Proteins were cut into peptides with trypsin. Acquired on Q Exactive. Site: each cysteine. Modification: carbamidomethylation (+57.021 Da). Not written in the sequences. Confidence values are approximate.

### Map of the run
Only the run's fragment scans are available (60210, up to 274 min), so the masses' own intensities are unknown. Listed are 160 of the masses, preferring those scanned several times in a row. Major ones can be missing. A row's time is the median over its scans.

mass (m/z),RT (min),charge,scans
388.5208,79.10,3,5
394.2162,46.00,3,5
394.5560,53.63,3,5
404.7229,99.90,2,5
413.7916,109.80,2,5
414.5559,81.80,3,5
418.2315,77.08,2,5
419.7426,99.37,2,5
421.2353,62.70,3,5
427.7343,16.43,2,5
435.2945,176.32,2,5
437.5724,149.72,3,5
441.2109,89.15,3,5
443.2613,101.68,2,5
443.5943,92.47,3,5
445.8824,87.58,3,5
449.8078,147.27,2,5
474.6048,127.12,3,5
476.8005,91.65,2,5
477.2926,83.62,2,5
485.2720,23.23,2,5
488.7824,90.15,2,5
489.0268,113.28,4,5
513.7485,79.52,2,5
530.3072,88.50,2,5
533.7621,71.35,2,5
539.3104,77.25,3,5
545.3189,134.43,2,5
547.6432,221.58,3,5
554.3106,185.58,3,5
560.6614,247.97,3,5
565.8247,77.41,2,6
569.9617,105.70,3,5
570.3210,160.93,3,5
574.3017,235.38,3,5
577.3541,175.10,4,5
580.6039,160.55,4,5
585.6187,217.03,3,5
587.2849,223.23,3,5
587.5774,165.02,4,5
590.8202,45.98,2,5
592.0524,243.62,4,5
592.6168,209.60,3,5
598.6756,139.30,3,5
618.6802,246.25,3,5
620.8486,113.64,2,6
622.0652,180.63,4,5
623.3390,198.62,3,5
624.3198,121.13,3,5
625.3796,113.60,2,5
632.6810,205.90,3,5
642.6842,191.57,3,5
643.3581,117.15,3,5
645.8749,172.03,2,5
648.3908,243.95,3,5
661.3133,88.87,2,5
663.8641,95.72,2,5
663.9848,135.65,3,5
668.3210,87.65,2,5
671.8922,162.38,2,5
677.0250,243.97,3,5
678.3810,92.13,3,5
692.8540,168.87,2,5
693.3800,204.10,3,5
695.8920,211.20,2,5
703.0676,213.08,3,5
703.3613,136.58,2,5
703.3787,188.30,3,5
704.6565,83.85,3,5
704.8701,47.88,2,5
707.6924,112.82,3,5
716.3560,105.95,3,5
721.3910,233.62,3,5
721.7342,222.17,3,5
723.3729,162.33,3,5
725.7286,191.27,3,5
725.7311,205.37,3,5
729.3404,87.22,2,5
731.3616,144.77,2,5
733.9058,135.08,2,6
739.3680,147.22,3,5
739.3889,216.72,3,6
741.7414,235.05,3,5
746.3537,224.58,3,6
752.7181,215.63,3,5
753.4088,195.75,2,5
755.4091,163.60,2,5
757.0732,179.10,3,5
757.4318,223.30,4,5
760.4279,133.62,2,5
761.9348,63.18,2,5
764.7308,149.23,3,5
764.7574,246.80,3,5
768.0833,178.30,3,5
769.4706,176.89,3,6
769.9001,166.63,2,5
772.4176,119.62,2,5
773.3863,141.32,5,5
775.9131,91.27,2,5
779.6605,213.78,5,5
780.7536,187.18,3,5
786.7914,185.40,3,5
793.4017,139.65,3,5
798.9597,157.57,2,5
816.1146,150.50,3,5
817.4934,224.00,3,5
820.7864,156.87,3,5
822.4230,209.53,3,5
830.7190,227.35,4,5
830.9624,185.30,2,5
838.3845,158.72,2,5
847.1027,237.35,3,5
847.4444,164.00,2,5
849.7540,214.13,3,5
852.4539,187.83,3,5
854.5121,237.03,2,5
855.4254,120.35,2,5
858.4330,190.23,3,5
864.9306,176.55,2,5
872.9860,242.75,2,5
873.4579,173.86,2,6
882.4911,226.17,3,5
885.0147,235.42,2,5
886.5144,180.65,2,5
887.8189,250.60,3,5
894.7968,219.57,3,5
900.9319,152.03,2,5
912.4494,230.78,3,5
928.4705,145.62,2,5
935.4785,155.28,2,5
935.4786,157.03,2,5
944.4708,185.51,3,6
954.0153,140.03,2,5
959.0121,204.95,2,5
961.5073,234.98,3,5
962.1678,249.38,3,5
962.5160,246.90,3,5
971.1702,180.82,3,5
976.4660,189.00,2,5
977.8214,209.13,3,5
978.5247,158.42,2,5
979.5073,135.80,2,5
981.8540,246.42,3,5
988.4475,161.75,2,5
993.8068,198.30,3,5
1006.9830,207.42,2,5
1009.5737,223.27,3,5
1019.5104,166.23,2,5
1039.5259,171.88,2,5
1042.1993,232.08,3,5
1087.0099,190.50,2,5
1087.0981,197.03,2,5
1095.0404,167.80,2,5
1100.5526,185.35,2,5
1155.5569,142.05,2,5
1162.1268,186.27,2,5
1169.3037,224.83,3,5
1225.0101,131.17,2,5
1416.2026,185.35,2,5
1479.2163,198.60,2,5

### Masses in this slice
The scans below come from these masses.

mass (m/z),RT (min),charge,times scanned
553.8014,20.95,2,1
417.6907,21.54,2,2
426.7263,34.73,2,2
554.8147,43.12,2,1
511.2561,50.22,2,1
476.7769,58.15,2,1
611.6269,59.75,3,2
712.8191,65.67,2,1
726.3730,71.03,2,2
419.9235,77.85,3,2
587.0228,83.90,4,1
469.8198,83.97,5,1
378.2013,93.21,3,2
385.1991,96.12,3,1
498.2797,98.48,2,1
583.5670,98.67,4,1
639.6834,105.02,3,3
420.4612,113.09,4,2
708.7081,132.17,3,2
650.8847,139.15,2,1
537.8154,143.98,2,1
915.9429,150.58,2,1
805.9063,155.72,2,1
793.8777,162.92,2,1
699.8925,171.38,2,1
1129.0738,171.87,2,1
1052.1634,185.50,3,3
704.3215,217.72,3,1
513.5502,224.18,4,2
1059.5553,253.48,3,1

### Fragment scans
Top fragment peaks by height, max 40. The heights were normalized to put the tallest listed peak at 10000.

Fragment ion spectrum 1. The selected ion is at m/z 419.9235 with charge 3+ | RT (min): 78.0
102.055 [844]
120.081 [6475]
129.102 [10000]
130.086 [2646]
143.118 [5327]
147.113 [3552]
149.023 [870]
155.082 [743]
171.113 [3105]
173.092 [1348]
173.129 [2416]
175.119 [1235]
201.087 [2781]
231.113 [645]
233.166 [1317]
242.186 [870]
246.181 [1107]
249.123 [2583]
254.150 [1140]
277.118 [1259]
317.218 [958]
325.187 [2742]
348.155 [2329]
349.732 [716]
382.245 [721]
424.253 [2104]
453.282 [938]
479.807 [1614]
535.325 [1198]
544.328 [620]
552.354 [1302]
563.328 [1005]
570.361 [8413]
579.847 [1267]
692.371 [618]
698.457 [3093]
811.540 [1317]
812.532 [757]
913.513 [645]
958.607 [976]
Peak identities: [(147.113, "y1 +K"), (246.181, "y2 +V"), (317.218, "y3 +A"), (570.361, "y6 +PGV"), (698.457, "y7 +K"), (349.732, "y7++"), (811.540, "y8 +L"), (958.607, "y9 +F"), (479.807, "y9++"), (544.328, "y10++ +E"), (579.847, "y11++ +A"), (171.113, "b2 +VA"), (129.102, "y1-H2O"), (130.086, "y1-NH3"), (535.325, "y10-H2O++"), (143.118, "a2"), (155.082, "internal-PG"), (173.092, "internal-AE-CO"), (201.087, "internal-AE"), (242.186, "internal-LK"), (249.123, "internal-EF-CO"), (254.150, "internal-PGV"), (277.118, "internal-EF"), (325.187, "internal-PGVA"), (348.155, "internal-AEF"), (382.245, "internal-KPGV"), (424.253, "internal-PGVAV"), (102.055, "imm E"), (120.081, "imm F")]
Interpretation: VAEFLKPGVAVK - high

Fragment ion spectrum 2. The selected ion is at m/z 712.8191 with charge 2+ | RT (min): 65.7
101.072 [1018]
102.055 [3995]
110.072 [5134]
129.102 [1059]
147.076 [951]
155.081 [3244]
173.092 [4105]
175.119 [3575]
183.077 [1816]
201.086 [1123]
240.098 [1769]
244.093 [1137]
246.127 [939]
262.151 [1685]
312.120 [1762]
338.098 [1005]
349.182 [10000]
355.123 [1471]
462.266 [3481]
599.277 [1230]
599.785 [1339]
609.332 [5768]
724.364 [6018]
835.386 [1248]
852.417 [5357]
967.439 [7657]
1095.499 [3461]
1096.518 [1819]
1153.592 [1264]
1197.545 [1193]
Peak identities: [(175.119, "y1 +R"), (262.151, "y2 +S"), (349.182, "y3 +S"), (462.266, "y4 +L"), (609.332, "y5 +F"), (724.364, "y6 +D"), (852.417, "y7 +Q"), (967.439, "y8 +D"), (1095.499, "y9 +Q"), (201.086, "b2 +EA"), (835.386, "y7-NH3"), (183.077, "b2-H2O"), (312.120, "b3-H2O"), (102.055, "a1"), (173.092, "a2"), (244.093, "internal-QD"), (101.072, "imm Q")]
Interpretation: EAEQDQDFLSSR - high

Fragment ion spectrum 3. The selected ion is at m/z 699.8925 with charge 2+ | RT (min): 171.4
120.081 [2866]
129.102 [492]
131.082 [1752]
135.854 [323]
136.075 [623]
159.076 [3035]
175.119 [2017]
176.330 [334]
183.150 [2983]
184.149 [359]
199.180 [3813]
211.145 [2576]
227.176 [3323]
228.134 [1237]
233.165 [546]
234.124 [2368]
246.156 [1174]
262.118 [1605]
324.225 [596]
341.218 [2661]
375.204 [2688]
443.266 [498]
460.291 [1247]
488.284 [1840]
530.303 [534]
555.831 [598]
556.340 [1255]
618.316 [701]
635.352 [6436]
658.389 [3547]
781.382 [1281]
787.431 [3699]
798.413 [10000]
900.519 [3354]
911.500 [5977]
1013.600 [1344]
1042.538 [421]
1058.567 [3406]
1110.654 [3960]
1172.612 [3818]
Peak identities: [(175.119, "y1 +R"), (635.352, "y5"), (798.413, "y6 +Y"), (911.500, "y7 +I"), (1058.567, "y8 +F"), (1172.612, "y9 +N"), (227.176, "b2 +LL"), (341.218, "b3 +N"), (488.284, "b4 +F"), (781.382, "y6-NH3"), (199.180, "a2"), (460.291, "a4"), (228.134, "internal-LN"), (234.124, "internal-NF-CO"), (262.118, "internal-NF"), (375.204, "internal-LNF"), (120.081, "imm F"), (136.075, "imm Y")]
Interpretation: LLNFIYPSLYR - high
Another precursor seems to contribute: SAEPLLEGLLEAR (2+), giving b2 159.076, y2 246.156, y6 658.389, y7 787.431, y8 900.519, y9 1013.600, y10 1110.654

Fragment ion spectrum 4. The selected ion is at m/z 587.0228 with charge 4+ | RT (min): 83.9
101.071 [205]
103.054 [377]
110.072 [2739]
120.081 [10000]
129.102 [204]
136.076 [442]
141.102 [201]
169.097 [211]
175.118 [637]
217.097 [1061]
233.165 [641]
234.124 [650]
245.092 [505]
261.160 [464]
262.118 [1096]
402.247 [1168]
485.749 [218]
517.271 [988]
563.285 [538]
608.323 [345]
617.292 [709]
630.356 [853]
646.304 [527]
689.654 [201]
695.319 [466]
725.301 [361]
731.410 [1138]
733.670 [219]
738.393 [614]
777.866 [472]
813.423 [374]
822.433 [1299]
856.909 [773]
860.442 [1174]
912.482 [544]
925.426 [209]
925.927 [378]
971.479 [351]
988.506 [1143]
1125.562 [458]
Peak identities: [(175.118, "y1 +R"), (402.247, "y3 +NL"), (517.271, "y4 +D"), (630.356, "y5 +L"), (731.410, "y6 +T"), (860.442, "y7 +E"), (988.506, "y8 +Q"), (1125.562, "y9 +H"), (563.285, "y9++"), (777.866, "y12++ +HEY"), (856.909, "y14++ +GT"), (925.426, "y15++ +H"), (617.292, "y15+++"), (646.304, "y16+++ +S"), (695.319, "y17+++ +F"), (262.118, "b2 +FN"), (971.479, "y8-NH3"), (485.749, "y8-H2O++"), (245.092, "b2-NH3"), (234.124, "a2"), (101.071, "imm Q"), (110.072, "imm H"), (120.081, "imm F"), (136.076, "imm Y"), (925.927, "y15++ iso1")]
Interpretation: FNFSHGTHEYHQETLDNLR - high

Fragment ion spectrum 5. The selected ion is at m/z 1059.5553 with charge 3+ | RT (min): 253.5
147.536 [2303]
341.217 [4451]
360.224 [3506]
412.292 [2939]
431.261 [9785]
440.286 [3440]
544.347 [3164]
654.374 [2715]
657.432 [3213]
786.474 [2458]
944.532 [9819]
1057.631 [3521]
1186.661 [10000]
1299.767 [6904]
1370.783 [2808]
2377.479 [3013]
Peak identities: [(360.224, "y3 +NVK"), (431.261, "y4 +A"), (544.347, "y5 +L"), (657.432, "y6 +I"), (786.474, "y7 +E"), (944.532, "y9 +SA"), (1057.631, "y10 +L"), (1186.661, "y11 +E"), (1299.767, "y12 +I"), (1370.783, "y13 +A"), (341.217, "b3 +ILN"), (440.286, "b4 +V"), (654.374, "b6 +VD"), (412.292, "a4")]
Interpretation: ILNVVDVSYGGENGFNQAIELSAEILANVK - fairly high

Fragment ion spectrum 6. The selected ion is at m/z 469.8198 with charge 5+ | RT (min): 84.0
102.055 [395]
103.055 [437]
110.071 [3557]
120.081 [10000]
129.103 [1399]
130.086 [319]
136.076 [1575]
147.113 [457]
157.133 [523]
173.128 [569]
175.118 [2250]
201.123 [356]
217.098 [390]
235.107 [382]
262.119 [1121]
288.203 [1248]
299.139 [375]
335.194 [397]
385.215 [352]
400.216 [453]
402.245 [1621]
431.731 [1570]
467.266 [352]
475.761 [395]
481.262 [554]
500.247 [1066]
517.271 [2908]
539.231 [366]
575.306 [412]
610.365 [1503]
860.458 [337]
The same neutral mass as scan 4, at another charge and at about the same time. The peaks in common include scan 4's b2, y1, y3 and y4.
Peak identities: [(175.118, "y1 +R"), (288.203, "y2 +L"), (402.245, "y3 +N"), (517.271, "y4 +D"), (262.119, "b2 +FN"), (385.215, "y3-NH3"), (500.247, "y4-NH3"), (217.098, "internal-FS-H2O"), (235.107, "internal-FS"), (102.055, "imm E"), (110.071, "imm H"), (120.081, "imm F"), (136.076, "imm Y")]
Interpretation: FNFSHGTHEYHQETLDNLR - fairly high

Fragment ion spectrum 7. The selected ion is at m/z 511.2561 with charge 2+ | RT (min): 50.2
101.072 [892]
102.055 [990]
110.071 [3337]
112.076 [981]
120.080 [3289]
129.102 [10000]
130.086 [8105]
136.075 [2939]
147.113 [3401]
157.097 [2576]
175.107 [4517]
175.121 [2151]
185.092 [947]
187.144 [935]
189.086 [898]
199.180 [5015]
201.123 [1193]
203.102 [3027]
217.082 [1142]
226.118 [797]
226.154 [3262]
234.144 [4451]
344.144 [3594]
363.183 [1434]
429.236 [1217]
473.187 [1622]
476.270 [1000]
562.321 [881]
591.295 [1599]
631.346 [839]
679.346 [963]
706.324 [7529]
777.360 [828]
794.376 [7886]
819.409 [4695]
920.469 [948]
Peak identities: [(147.113, "y1 +K"), (234.144, "y2 +S"), (363.183, "y3 +E"), (476.270, "y4 +I"), (591.295, "y5 +D"), (706.324, "y6 +D"), (819.409, "y7 +I"), (203.102, "b2 +TT"), (129.102, "y1-H2O"), (130.086, "y1-NH3"), (185.092, "b2-H2O"), (175.107, "a2"), (189.086, "internal-ES-CO"), (217.082, "internal-ES"), (344.144, "internal-IDD"), (473.187, "internal-DDIE"), (102.055, "imm E")]
Interpretation: TTIDDIESK - high

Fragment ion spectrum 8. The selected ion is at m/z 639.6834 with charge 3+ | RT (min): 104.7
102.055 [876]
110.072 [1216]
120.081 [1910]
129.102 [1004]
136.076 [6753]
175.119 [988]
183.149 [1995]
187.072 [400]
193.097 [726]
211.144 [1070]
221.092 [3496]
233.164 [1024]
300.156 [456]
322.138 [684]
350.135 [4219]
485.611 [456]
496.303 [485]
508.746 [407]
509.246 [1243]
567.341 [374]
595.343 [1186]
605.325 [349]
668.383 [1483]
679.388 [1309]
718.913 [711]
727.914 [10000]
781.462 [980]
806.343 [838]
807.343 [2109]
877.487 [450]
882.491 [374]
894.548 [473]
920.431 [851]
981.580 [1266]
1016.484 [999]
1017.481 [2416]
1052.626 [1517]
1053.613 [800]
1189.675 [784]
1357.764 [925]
Peak identities: -
Interpretation: not identified

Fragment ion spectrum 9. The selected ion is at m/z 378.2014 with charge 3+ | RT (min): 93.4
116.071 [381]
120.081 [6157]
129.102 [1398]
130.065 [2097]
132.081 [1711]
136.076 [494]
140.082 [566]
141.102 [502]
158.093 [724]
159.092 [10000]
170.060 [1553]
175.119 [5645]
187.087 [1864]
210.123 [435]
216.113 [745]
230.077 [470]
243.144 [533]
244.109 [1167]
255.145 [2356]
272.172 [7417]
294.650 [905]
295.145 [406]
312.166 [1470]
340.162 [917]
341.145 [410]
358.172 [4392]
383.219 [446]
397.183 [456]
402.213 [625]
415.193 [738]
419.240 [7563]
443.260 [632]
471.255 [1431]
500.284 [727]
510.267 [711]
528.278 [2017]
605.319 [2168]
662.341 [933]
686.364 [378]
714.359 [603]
Peak identities: [(175.119, "y1 +R"), (272.172, "y2 +P"), (419.240, "y3 +F"), (210.123, "y3++"), (605.319, "y4 +W"), (662.341, "y5 +G"), (243.144, "b3 +KGG"), (358.172, "b4 +D"), (471.255, "b5 +L"), (528.278, "b6 +G"), (714.359, "b7 +W"), (158.093, "y1-NH3"), (255.145, "y2-NH3"), (402.213, "y3-NH3"), (294.650, "y4-NH3++"), (340.162, "b4-H2O"), (341.145, "b4-NH3"), (510.267, "b6-H2O"), (443.260, "a5"), (500.284, "a6"), (686.364, "a7"), (216.113, "internal-GW-CO"), (230.077, "internal-GGD"), (244.109, "internal-GW"), (120.081, "imm F"), (159.092, "imm W")]
Interpretation: KGGDLGWFPR - high

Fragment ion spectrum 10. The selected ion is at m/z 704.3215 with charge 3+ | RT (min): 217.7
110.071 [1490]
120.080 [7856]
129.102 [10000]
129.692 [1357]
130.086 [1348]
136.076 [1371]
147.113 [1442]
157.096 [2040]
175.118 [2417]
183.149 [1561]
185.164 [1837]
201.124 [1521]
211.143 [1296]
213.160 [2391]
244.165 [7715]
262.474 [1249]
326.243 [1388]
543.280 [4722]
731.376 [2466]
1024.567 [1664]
Peak identities: -
Interpretation: unidentified

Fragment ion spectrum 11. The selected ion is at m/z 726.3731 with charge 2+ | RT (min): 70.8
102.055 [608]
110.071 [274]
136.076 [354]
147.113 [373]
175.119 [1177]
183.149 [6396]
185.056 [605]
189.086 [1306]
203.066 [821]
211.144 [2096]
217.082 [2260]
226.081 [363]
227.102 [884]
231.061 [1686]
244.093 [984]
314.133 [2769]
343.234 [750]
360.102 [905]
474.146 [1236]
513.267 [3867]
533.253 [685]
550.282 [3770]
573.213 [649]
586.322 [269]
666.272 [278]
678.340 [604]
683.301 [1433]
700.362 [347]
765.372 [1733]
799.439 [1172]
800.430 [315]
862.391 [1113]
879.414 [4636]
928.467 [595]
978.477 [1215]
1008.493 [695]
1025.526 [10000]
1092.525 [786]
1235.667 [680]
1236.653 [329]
Peak identities: [(147.113, "y1 +K"), (343.234, "y3 +PV"), (586.322, "y5 +DQ"), (700.362, "y6 +N"), (928.467, "y8 +EV"), (1025.526, "y9 +P"), (513.267, "y9++"), (1235.667, "y11 +PI"), (217.082, "b2 +SE"), (314.133, "b3 +P"), (1008.493, "y9-NH3"), (189.086, "a2"), (183.149, "internal-PI-CO"), (211.144, "internal-PI"), (227.102, "internal-EP"), (244.093, "internal-DQ"), (683.301, "internal-PEVNDQ"), (102.055, "imm E")]
Interpretation: SEPIPEVNDQPVK - high

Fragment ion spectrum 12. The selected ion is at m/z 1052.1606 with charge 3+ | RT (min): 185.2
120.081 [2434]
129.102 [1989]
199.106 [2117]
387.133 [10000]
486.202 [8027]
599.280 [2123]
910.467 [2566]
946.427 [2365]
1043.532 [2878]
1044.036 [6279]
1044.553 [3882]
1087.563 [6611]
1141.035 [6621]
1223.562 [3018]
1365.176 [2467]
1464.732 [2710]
Peak identities: -
Interpretation: unknown

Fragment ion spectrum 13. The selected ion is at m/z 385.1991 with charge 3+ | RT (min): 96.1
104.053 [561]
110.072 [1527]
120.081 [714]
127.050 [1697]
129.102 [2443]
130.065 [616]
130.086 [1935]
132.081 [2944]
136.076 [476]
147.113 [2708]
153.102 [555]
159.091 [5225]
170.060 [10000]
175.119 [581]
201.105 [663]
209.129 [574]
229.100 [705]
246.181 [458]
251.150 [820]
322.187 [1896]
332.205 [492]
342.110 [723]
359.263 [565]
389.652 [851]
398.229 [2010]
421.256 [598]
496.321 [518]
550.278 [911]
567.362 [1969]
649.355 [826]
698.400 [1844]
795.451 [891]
Peak identities: [(147.113, "y1 +K"), (246.181, "y2 +V"), (359.263, "y3 +L"), (496.321, "y4 +H"), (567.362, "y5 +A"), (698.400, "y6 +M"), (795.451, "y7 +P"), (398.229, "y7++"), (129.102, "y1-H2O"), (130.086, "y1-NH3"), (201.105, "internal-PM-CO"), (229.100, "internal-PM"), (251.150, "internal-HL"), (322.187, "internal-AHL"), (421.256, "internal-AHLV"), (550.278, "internal-PMAHL"), (104.053, "imm M"), (110.072, "imm H"), (159.091, "imm W")]
Interpretation: WGDPMAHLVK - high

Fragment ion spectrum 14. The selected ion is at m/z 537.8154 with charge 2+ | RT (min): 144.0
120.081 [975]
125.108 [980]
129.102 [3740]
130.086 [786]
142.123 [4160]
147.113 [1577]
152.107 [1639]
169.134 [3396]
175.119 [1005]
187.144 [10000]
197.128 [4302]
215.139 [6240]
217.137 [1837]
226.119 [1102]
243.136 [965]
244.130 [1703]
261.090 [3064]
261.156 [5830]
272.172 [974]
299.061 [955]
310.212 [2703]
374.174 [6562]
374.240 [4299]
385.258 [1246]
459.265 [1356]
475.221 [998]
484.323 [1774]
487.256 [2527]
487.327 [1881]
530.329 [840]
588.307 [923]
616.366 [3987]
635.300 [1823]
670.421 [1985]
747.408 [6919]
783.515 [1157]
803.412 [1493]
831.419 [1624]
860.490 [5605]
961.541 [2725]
Peak identities: -
Interpretation: no confident match

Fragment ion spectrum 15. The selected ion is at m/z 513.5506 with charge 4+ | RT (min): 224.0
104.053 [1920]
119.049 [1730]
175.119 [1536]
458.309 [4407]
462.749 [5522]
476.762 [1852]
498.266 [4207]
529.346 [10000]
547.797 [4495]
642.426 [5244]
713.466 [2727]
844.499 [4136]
Peak identities: [(175.119, "y1 +R"), (458.309, "y4 +AVI"), (529.346, "y5 +A"), (642.426, "y6 +L"), (713.466, "y7 +A"), (844.499, "y8 +M"), (476.762, "b9++"), (547.797, "b11++ +AA"), (104.053, "imm M")]
Interpretation: RKPEAAEAVAAIMALAAVIR - fairly high

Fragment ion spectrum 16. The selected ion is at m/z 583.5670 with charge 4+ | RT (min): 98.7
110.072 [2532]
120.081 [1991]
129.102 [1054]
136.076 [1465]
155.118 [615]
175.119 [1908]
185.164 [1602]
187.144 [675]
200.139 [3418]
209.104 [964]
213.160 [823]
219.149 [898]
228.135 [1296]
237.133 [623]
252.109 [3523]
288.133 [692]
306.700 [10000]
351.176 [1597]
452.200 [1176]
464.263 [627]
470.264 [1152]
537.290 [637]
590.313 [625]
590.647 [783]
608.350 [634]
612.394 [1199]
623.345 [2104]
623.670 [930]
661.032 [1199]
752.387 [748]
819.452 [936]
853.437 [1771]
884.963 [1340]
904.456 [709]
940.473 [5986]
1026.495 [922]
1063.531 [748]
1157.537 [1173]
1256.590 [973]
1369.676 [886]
Peak identities: [(175.119, "y1 +R"), (612.394, "y5"), (306.700, "y5++"), (470.264, "y12+++"), (819.452, "y15++ +GAT"), (884.963, "y16++ +M"), (590.313, "y16+++"), (623.345, "y17+++ +V"), (661.032, "y18+++ +I"), (252.109, "b2 +(carb)-AH"), (351.176, "b3 +V"), (464.263, "b4 +I"), (185.164, "internal-VI-CO"), (213.160, "internal-VI"), (237.133, "internal-HV"), (110.072, "imm H"), (590.647, "y16+++ iso1")]
Interpretation: (carb)-AHVIVMGATNRPNSIDPALRR - very low

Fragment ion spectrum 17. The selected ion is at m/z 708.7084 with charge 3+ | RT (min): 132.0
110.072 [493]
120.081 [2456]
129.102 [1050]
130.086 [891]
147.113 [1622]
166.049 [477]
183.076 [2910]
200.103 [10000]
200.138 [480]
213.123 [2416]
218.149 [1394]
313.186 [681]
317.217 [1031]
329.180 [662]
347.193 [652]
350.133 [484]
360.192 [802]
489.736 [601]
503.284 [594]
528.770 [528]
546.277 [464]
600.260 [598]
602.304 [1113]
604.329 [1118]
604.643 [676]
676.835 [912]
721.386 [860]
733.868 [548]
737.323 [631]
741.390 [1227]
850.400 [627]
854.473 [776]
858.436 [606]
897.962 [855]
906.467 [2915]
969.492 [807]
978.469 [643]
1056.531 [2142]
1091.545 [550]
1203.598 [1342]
Peak identities: [(147.113, "y1 +K"), (218.149, "y2 +A"), (347.193, "y3 +E"), (721.386, "y6 +FNI"), (906.467, "y16++"), (604.643, "y16+++"), (200.103, "b2 +AQ"), (313.186, "b3 +I"), (129.102, "y1-H2O"), (130.086, "y1-NH3"), (200.138, "y2-H2O"), (329.180, "y3-H2O"), (897.962, "y16-NH3++"), (183.076, "b2-NH3"), (600.260, "internal-PGTTQD"), (110.072, "imm H"), (120.081, "imm F")]
Interpretation: AQIPGTTQDHLQIFNIEAK - fairly high

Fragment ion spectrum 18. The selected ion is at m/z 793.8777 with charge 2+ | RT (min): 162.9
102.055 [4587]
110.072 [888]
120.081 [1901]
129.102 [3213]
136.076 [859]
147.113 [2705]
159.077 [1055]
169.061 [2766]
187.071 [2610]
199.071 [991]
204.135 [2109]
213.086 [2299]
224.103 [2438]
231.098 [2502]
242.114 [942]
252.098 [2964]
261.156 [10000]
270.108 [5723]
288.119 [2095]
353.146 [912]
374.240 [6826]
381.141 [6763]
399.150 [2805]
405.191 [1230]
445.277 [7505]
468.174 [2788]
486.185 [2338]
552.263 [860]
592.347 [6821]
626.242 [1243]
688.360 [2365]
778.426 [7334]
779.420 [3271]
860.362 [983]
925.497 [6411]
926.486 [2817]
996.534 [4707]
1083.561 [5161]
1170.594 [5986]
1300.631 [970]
Peak identities: [(147.113, "y1 +K"), (204.135, "y2 +G"), (261.156, "y3 +G"), (374.240, "y4 +L"), (445.277, "y5 +A"), (592.347, "y6 +F"), (778.426, "y7 +W"), (925.497, "y8 +F"), (996.534, "y9 +A"), (1083.561, "y10 +S"), (1170.594, "y11 +S"), (187.071, "b2 +EG"), (288.119, "b3 +T"), (129.102, "y1-H2O"), (169.061, "b2-H2O"), (270.108, "b3-H2O"), (399.150, "b4-H2O"), (486.185, "b5-H2O"), (102.055, "a1"), (159.077, "a2"), (213.086, "internal-TE-H2O"), (231.098, "internal-TE"), (405.191, "internal-AFW"), (552.263, "internal-AFWF"), (120.081, "imm F")]
Interpretation: EGTESSAFWFALGGK - high

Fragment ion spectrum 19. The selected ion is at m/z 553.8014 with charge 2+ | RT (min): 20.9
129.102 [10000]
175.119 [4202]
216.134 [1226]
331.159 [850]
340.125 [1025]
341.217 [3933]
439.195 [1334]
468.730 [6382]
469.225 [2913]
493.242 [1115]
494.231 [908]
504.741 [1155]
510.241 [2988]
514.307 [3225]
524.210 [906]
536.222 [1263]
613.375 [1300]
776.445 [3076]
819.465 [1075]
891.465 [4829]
Peak identities: [(175.119, "y1 +R"), (514.307, "y4 +PNK"), (613.375, "y5 +V"), (776.445, "y6 +Y"), (891.465, "y7 +D"), (216.134, "b2 +SK"), (331.159, "b3 +D")]
Interpretation: SKDYVPNKR - high

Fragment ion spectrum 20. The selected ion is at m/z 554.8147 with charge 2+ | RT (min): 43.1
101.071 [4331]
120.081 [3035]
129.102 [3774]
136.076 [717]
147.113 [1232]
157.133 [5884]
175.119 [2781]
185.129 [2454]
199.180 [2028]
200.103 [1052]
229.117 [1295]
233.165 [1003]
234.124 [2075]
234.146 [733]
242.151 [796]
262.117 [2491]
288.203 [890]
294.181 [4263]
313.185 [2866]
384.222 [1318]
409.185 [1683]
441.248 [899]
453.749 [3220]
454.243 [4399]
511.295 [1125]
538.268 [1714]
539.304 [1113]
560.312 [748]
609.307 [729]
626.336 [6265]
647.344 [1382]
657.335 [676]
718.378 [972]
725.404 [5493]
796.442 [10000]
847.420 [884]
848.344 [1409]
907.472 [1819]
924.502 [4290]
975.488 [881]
Peak identities: [(175.119, "y1 +R"), (288.203, "y2 +L"), (539.304, "y4 +NH"), (626.336, "y5 +S"), (725.404, "y6 +V"), (796.442, "y7 +A"), (924.502, "y8 +Q"), (185.129, "b2 +AL"), (313.185, "b3 +Q"), (384.222, "b4 +A"), (609.307, "y5-NH3"), (907.472, "y8-NH3"), (453.749, "y8-H2O++"), (454.243, "y8-NH3++"), (157.133, "a2"), (200.103, "internal-QA"), (242.151, "internal-LQ"), (101.071, "imm Q")]
Interpretation: ALQAVSNHLR - high

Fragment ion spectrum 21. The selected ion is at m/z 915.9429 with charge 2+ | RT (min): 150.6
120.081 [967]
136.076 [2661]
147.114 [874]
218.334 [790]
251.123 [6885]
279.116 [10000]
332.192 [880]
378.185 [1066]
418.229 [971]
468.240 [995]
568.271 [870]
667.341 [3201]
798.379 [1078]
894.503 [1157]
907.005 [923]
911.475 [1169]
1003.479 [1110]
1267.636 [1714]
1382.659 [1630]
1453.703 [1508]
Peak identities: [(147.114, "y1 +K"), (468.240, "y4 +SYA"), (667.341, "y6 +AQ"), (798.379, "y7 +M"), (911.475, "y8 +L"), (1267.636, "y12"), (1382.659, "y13 +D"), (1453.703, "y14 +A"), (279.116, "b2 +MF"), (378.185, "b3 +V"), (251.123, "a2"), (120.081, "imm F"), (136.076, "imm Y")]
Interpretation: MFVADGGELLMAQSYAK - high

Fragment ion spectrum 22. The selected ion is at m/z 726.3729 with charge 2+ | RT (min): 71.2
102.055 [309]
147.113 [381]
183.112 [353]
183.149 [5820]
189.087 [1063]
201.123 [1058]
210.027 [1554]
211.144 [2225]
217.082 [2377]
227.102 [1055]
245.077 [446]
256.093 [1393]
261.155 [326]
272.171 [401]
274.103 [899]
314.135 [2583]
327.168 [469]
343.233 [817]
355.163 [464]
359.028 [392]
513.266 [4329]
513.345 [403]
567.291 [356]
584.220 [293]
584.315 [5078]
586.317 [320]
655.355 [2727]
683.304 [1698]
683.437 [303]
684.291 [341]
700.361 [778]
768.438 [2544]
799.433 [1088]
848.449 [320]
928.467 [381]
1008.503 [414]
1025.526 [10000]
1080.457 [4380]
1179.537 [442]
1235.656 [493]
Same precursor as scan 11 and at about the same time. The peaks in common include that scan's y1, y3, y5, y6, y8, y9, y9++ and y11.
Peak identities: [(147.113, "y1 +K"), (343.233, "y3 +PV"), (586.317, "y5 +DQ"), (700.361, "y6 +N"), (799.433, "y7 +V"), (928.467, "y8 +E"), (1025.526, "y9 +P"), (513.266, "y9++"), (1235.656, "y11 +PI"), (217.082, "b2 +SE"), (314.135, "b3 +P"), (1008.503, "y9-NH3"), (189.087, "a2"), (183.149, "internal-PI-CO"), (211.144, "internal-PI"), (227.102, "internal-EP"), (102.055, "imm E")]
Interpretation: SEPIPEVNDQPVK - high

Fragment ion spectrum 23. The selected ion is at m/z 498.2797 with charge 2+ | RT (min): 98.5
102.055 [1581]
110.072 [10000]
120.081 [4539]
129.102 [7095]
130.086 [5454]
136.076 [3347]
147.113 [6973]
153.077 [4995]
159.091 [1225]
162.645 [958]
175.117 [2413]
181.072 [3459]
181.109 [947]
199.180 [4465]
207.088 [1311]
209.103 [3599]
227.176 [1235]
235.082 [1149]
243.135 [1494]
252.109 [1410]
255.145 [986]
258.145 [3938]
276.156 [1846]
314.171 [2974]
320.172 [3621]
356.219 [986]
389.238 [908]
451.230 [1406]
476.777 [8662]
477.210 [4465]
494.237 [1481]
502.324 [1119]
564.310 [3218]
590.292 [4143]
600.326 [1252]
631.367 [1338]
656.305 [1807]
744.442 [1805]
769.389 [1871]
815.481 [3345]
Peak identities: [(147.113, "y1 +K"), (276.156, "y2 +E"), (389.238, "y3 +L"), (502.324, "y4 +L"), (631.367, "y5 +E"), (744.442, "y6 +L"), (815.481, "y7 +A"), (181.072, "b1 +(carb)-H"), (252.109, "b2 +A"), (494.237, "b4 +LE"), (129.102, "y1-H2O"), (130.086, "y1-NH3"), (258.145, "y2-H2O"), (153.077, "a1"), (199.180, "internal-LL-CO"), (227.176, "internal-LL"), (243.135, "internal-LE"), (314.171, "internal-ALE"), (356.219, "internal-LEL"), (102.055, "imm E"), (110.072, "imm H")]
Interpretation: (carb)-HALELLEK - fairly high

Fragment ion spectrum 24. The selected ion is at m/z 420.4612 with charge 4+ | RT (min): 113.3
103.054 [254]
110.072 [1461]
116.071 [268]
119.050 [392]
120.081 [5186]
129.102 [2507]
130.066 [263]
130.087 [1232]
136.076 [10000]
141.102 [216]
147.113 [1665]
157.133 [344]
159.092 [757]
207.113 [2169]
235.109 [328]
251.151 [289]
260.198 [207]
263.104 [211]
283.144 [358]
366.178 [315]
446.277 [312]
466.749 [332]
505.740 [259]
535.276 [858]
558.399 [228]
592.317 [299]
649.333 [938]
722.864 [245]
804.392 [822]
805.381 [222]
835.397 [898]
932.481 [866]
Peak identities: -
Interpretation: no peptide assigned

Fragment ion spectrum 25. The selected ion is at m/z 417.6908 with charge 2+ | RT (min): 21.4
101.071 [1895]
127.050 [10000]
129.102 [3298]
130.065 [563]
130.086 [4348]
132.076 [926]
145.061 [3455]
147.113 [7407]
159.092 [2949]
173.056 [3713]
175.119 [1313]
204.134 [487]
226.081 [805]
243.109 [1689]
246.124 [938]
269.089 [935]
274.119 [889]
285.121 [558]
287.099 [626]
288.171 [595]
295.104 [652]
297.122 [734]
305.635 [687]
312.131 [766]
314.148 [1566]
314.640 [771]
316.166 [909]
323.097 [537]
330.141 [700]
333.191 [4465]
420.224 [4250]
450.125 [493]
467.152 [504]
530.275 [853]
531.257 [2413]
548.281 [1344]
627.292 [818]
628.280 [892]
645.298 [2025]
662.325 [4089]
Peak identities: [(147.113, "y1 +K"), (333.191, "y2 +W"), (420.224, "y3 +S"), (548.281, "y4 +Q"), (662.325, "y5 +N"), (173.056, "b2 +GD"), (287.099, "b3 +N"), (129.102, "y1-H2O"), (130.086, "y1-NH3"), (316.166, "y2-NH3"), (530.275, "y4-H2O"), (531.257, "y4-NH3"), (645.298, "y5-NH3"), (269.089, "b3-H2O"), (145.061, "a2"), (243.109, "internal-NQ"), (246.124, "internal-SW-CO"), (274.119, "internal-SW"), (312.131, "internal-NQS-H2O"), (330.141, "internal-NQS"), (101.071, "imm Q"), (159.092, "imm W")]
Interpretation: GDNQSWK - high

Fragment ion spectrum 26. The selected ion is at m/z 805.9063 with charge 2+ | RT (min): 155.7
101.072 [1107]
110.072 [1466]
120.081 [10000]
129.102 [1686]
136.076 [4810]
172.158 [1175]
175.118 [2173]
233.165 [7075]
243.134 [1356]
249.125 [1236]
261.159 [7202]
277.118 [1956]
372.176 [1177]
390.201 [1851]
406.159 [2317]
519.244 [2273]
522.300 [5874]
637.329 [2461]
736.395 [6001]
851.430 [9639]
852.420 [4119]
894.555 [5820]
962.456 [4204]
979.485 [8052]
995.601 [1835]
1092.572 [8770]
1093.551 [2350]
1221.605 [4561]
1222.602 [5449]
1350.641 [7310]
Peak identities: [(175.118, "y1 +R"), (522.300, "y4 +YLA"), (637.329, "y5 +D"), (736.395, "y6 +V"), (851.430, "y7 +D"), (979.485, "y8 +Q"), (1092.572, "y9 +L"), (1221.605, "y10 +E"), (1350.641, "y11 +E"), (261.159, "b2 +IF"), (390.201, "b3 +E"), (519.244, "b4 +E"), (962.456, "y8-NH3"), (233.165, "a2"), (243.134, "internal-EL"), (277.118, "internal-FE"), (372.176, "internal-EEL"), (406.159, "internal-FEE"), (101.072, "imm Q"), (120.081, "imm F"), (136.076, "imm Y"), (1222.602, "y10 iso1")]
Interpretation: IFEELQDVDYLAR - high

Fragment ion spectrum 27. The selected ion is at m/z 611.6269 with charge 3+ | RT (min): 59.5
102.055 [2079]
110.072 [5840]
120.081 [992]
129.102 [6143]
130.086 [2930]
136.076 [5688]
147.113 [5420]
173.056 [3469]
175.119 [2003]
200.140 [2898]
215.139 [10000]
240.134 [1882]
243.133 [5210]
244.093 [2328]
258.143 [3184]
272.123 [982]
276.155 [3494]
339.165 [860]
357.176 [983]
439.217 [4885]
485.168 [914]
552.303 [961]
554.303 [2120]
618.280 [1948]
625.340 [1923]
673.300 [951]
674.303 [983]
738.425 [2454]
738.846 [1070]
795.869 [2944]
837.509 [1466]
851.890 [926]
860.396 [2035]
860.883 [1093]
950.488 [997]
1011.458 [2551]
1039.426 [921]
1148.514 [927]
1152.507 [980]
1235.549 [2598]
Peak identities: [(147.113, "y1 +K"), (276.155, "y2 +E"), (439.217, "y3 +Y"), (552.303, "y4 +I"), (1011.458, "y8"), (1148.514, "y9 +H"), (1235.549, "y10 +S"), (618.280, "y10++"), (738.846, "y12++ +LQ"), (795.869, "y13++ +N"), (860.396, "y14++ +E"), (243.133, "b2 +IE"), (357.176, "b3 +N"), (1152.507, "b10"), (129.102, "y1-H2O"), (130.086, "y1-NH3"), (258.143, "y2-H2O"), (673.300, "y11-H2O++"), (851.890, "y14-NH3++"), (339.165, "b3-H2O"), (215.139, "a2"), (244.093, "internal-EN"), (102.055, "imm E"), (110.072, "imm H"), (136.076, "imm Y")]
Interpretation: IENLQSHDNTEIYEK - high

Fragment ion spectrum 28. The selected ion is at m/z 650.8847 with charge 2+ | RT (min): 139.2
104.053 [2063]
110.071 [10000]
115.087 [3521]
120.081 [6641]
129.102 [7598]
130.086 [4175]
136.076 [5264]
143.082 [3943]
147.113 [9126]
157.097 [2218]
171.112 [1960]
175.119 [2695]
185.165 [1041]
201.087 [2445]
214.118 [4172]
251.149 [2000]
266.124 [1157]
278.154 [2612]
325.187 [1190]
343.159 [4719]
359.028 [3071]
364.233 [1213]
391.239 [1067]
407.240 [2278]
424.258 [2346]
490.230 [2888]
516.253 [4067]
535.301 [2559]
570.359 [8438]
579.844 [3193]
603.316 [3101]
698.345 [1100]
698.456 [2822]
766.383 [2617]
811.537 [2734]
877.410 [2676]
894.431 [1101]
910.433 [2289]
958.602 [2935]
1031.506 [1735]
Compared with scan 1, the neutral mass is about 43.01 Da heavier. The peaks in common include that scan's y1, y6, y7, y8, y9 and y11++. Moved by the same mass: that scan's b2 to 214.118.
Peak identities: [(147.113, "y1 +K"), (570.359, "y6"), (698.456, "y7 +K"), (811.537, "y8 +L"), (958.602, "y9 +F"), (579.844, "y11++ +AE"), (143.082, "b1 +(carb)-V"), (214.118, "b2 +A"), (343.159, "b3 +E"), (490.230, "b4 +F"), (603.316, "b5 +L"), (129.102, "y1-H2O"), (130.086, "y1-NH3"), (115.087, "a1"), (157.097, "internal-GV"), (171.112, "internal-VA"), (201.087, "internal-AE"), (325.187, "internal-PGVA"), (120.081, "imm F")]
Interpretation: (carb)-VAEFLKPGVAVK - fairly high

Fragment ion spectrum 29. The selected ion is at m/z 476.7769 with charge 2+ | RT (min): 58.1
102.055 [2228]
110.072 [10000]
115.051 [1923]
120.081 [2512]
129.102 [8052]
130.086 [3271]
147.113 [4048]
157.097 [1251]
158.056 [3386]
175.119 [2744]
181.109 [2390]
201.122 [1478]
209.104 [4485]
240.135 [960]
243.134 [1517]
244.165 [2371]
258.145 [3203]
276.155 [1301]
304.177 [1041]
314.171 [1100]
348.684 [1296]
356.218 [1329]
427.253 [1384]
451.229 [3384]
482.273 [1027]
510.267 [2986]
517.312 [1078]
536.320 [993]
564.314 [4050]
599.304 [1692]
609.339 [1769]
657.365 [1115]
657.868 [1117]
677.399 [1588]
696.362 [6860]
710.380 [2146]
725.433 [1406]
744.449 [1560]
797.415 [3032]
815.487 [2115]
Against scan 23, the neutral mass is about 43.01 Da lighter. Shared peaks include that scan's y1, y2, y6 and y7. Shifted by that mass: scan 23's b2 to 209.104, b4 to 451.229.
Peak identities: [(147.113, "y1 +K"), (276.155, "y2 +E"), (744.449, "y6"), (815.487, "y7 +A"), (209.104, "b2 +HA"), (451.229, "b4 +LE"), (564.314, "b5 +L"), (677.399, "b6 +L"), (129.102, "y1-H2O"), (130.086, "y1-NH3"), (258.145, "y2-H2O"), (304.177, "b3-H2O"), (181.109, "a2"), (536.320, "a5"), (243.134, "internal-LE"), (314.171, "internal-ALE"), (356.218, "internal-LEL"), (427.253, "internal-ALEL"), (102.055, "imm E"), (110.072, "imm H")]
Interpretation: HALELLEK - high

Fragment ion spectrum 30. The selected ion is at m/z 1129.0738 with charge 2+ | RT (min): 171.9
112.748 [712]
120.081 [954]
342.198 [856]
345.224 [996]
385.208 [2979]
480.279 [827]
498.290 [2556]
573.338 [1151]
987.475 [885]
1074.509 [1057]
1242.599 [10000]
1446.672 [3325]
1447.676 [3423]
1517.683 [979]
Peak identities: [(345.224, "y3 +AVR"), (573.338, "y5 +LD"), (987.475, "y9"), (1074.509, "y10 +S"), (1242.599, "y12 +PA"), (1446.672, "y14 +GF"), (385.208, "b4"), (498.290, "b5 +I"), (480.279, "b5-H2O"), (120.081, "imm F"), (1447.676, "y14 iso1")]
Interpretation: LGVDIIEAGFPASSPDDLDAVR - fairly high

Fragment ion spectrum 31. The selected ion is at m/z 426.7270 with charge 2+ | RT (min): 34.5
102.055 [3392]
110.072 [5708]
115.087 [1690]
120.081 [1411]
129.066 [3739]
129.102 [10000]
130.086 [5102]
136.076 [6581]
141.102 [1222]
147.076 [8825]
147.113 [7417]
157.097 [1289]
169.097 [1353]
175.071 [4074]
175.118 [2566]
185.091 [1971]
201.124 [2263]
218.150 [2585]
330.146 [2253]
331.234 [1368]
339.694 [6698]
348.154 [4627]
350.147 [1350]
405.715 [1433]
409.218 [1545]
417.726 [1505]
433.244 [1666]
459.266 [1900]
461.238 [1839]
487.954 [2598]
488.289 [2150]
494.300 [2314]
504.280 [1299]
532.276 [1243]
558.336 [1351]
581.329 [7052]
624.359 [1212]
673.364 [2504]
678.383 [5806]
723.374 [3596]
Peak identities: [(147.113, "y1 +K"), (218.150, "y2 +A"), (331.234, "y3 +L"), (494.300, "y4 +Y"), (581.329, "y5 +S"), (678.383, "y6 +P"), (339.694, "y6++"), (175.071, "b2 +SS"), (129.102, "y1-H2O"), (130.086, "y1-NH3"), (201.124, "y2-NH3"), (147.076, "a2"), (417.726, "parent-H2O++"), (157.097, "internal-SP-CO"), (185.091, "internal-SP"), (330.146, "internal-PSY-H2O"), (348.154, "internal-PSY"), (461.238, "internal-PSYL"), (532.276, "internal-PSYLA"), (136.076, "imm Y")]
Interpretation: SSPSYLAK - high

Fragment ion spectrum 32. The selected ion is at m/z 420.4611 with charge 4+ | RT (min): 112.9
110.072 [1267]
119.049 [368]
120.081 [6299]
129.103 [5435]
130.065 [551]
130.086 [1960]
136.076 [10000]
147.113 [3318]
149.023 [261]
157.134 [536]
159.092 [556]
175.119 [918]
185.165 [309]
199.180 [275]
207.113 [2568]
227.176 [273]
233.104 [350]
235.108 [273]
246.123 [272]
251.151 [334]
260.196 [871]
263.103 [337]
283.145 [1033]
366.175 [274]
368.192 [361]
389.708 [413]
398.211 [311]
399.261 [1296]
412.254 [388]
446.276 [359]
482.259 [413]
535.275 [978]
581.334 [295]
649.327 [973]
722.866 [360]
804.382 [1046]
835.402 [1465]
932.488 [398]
Peak identities: -
Interpretation: unknown

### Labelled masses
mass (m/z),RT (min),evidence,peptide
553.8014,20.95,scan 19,SKDYVPNKR
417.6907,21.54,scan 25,GDNQSWK
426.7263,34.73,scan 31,SSPSYLAK
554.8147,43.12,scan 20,ALQAVSNHLR
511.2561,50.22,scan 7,TTIDDIESK
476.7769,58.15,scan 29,HALELLEK
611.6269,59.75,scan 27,IENLQSHDNTEIYEK
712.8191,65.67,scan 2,EAEQDQDFLSSR
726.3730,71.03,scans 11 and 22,SEPIPEVNDQPVK
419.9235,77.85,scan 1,VAEFLKPGVAVK
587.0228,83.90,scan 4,FNFSHGTHEYHQETLDNLR
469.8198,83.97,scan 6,FNFSHGTHEYHQETLDNLR
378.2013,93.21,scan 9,KGGDLGWFPR
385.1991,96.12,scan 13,WGDPMAHLVK
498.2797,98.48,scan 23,(carb)-HALELLEK
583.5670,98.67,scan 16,(carb)-AHVIVMGATNRPNSIDPALRR (only a guess)
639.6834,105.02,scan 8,unassigned
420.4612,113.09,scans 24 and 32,unassigned
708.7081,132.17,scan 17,AQIPGTTQDHLQIFNIEAK
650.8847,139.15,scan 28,(carb)-VAEFLKPGVAVK
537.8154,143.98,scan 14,unassigned
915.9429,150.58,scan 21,MFVADGGELLMAQSYAK
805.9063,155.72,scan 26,IFEELQDVDYLAR
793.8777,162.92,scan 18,EGTESSAFWFALGGK
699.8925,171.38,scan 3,LLNFIYPSLYR
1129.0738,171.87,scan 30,LGVDIIEAGFPASSPDDLDAVR
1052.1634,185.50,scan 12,unassigned
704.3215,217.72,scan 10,unassigned
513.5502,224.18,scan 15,RKPEAAEAVAAIMALAAVIR
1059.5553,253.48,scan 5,ILNVVDVSYGGENGFNQAIELSAEILANVK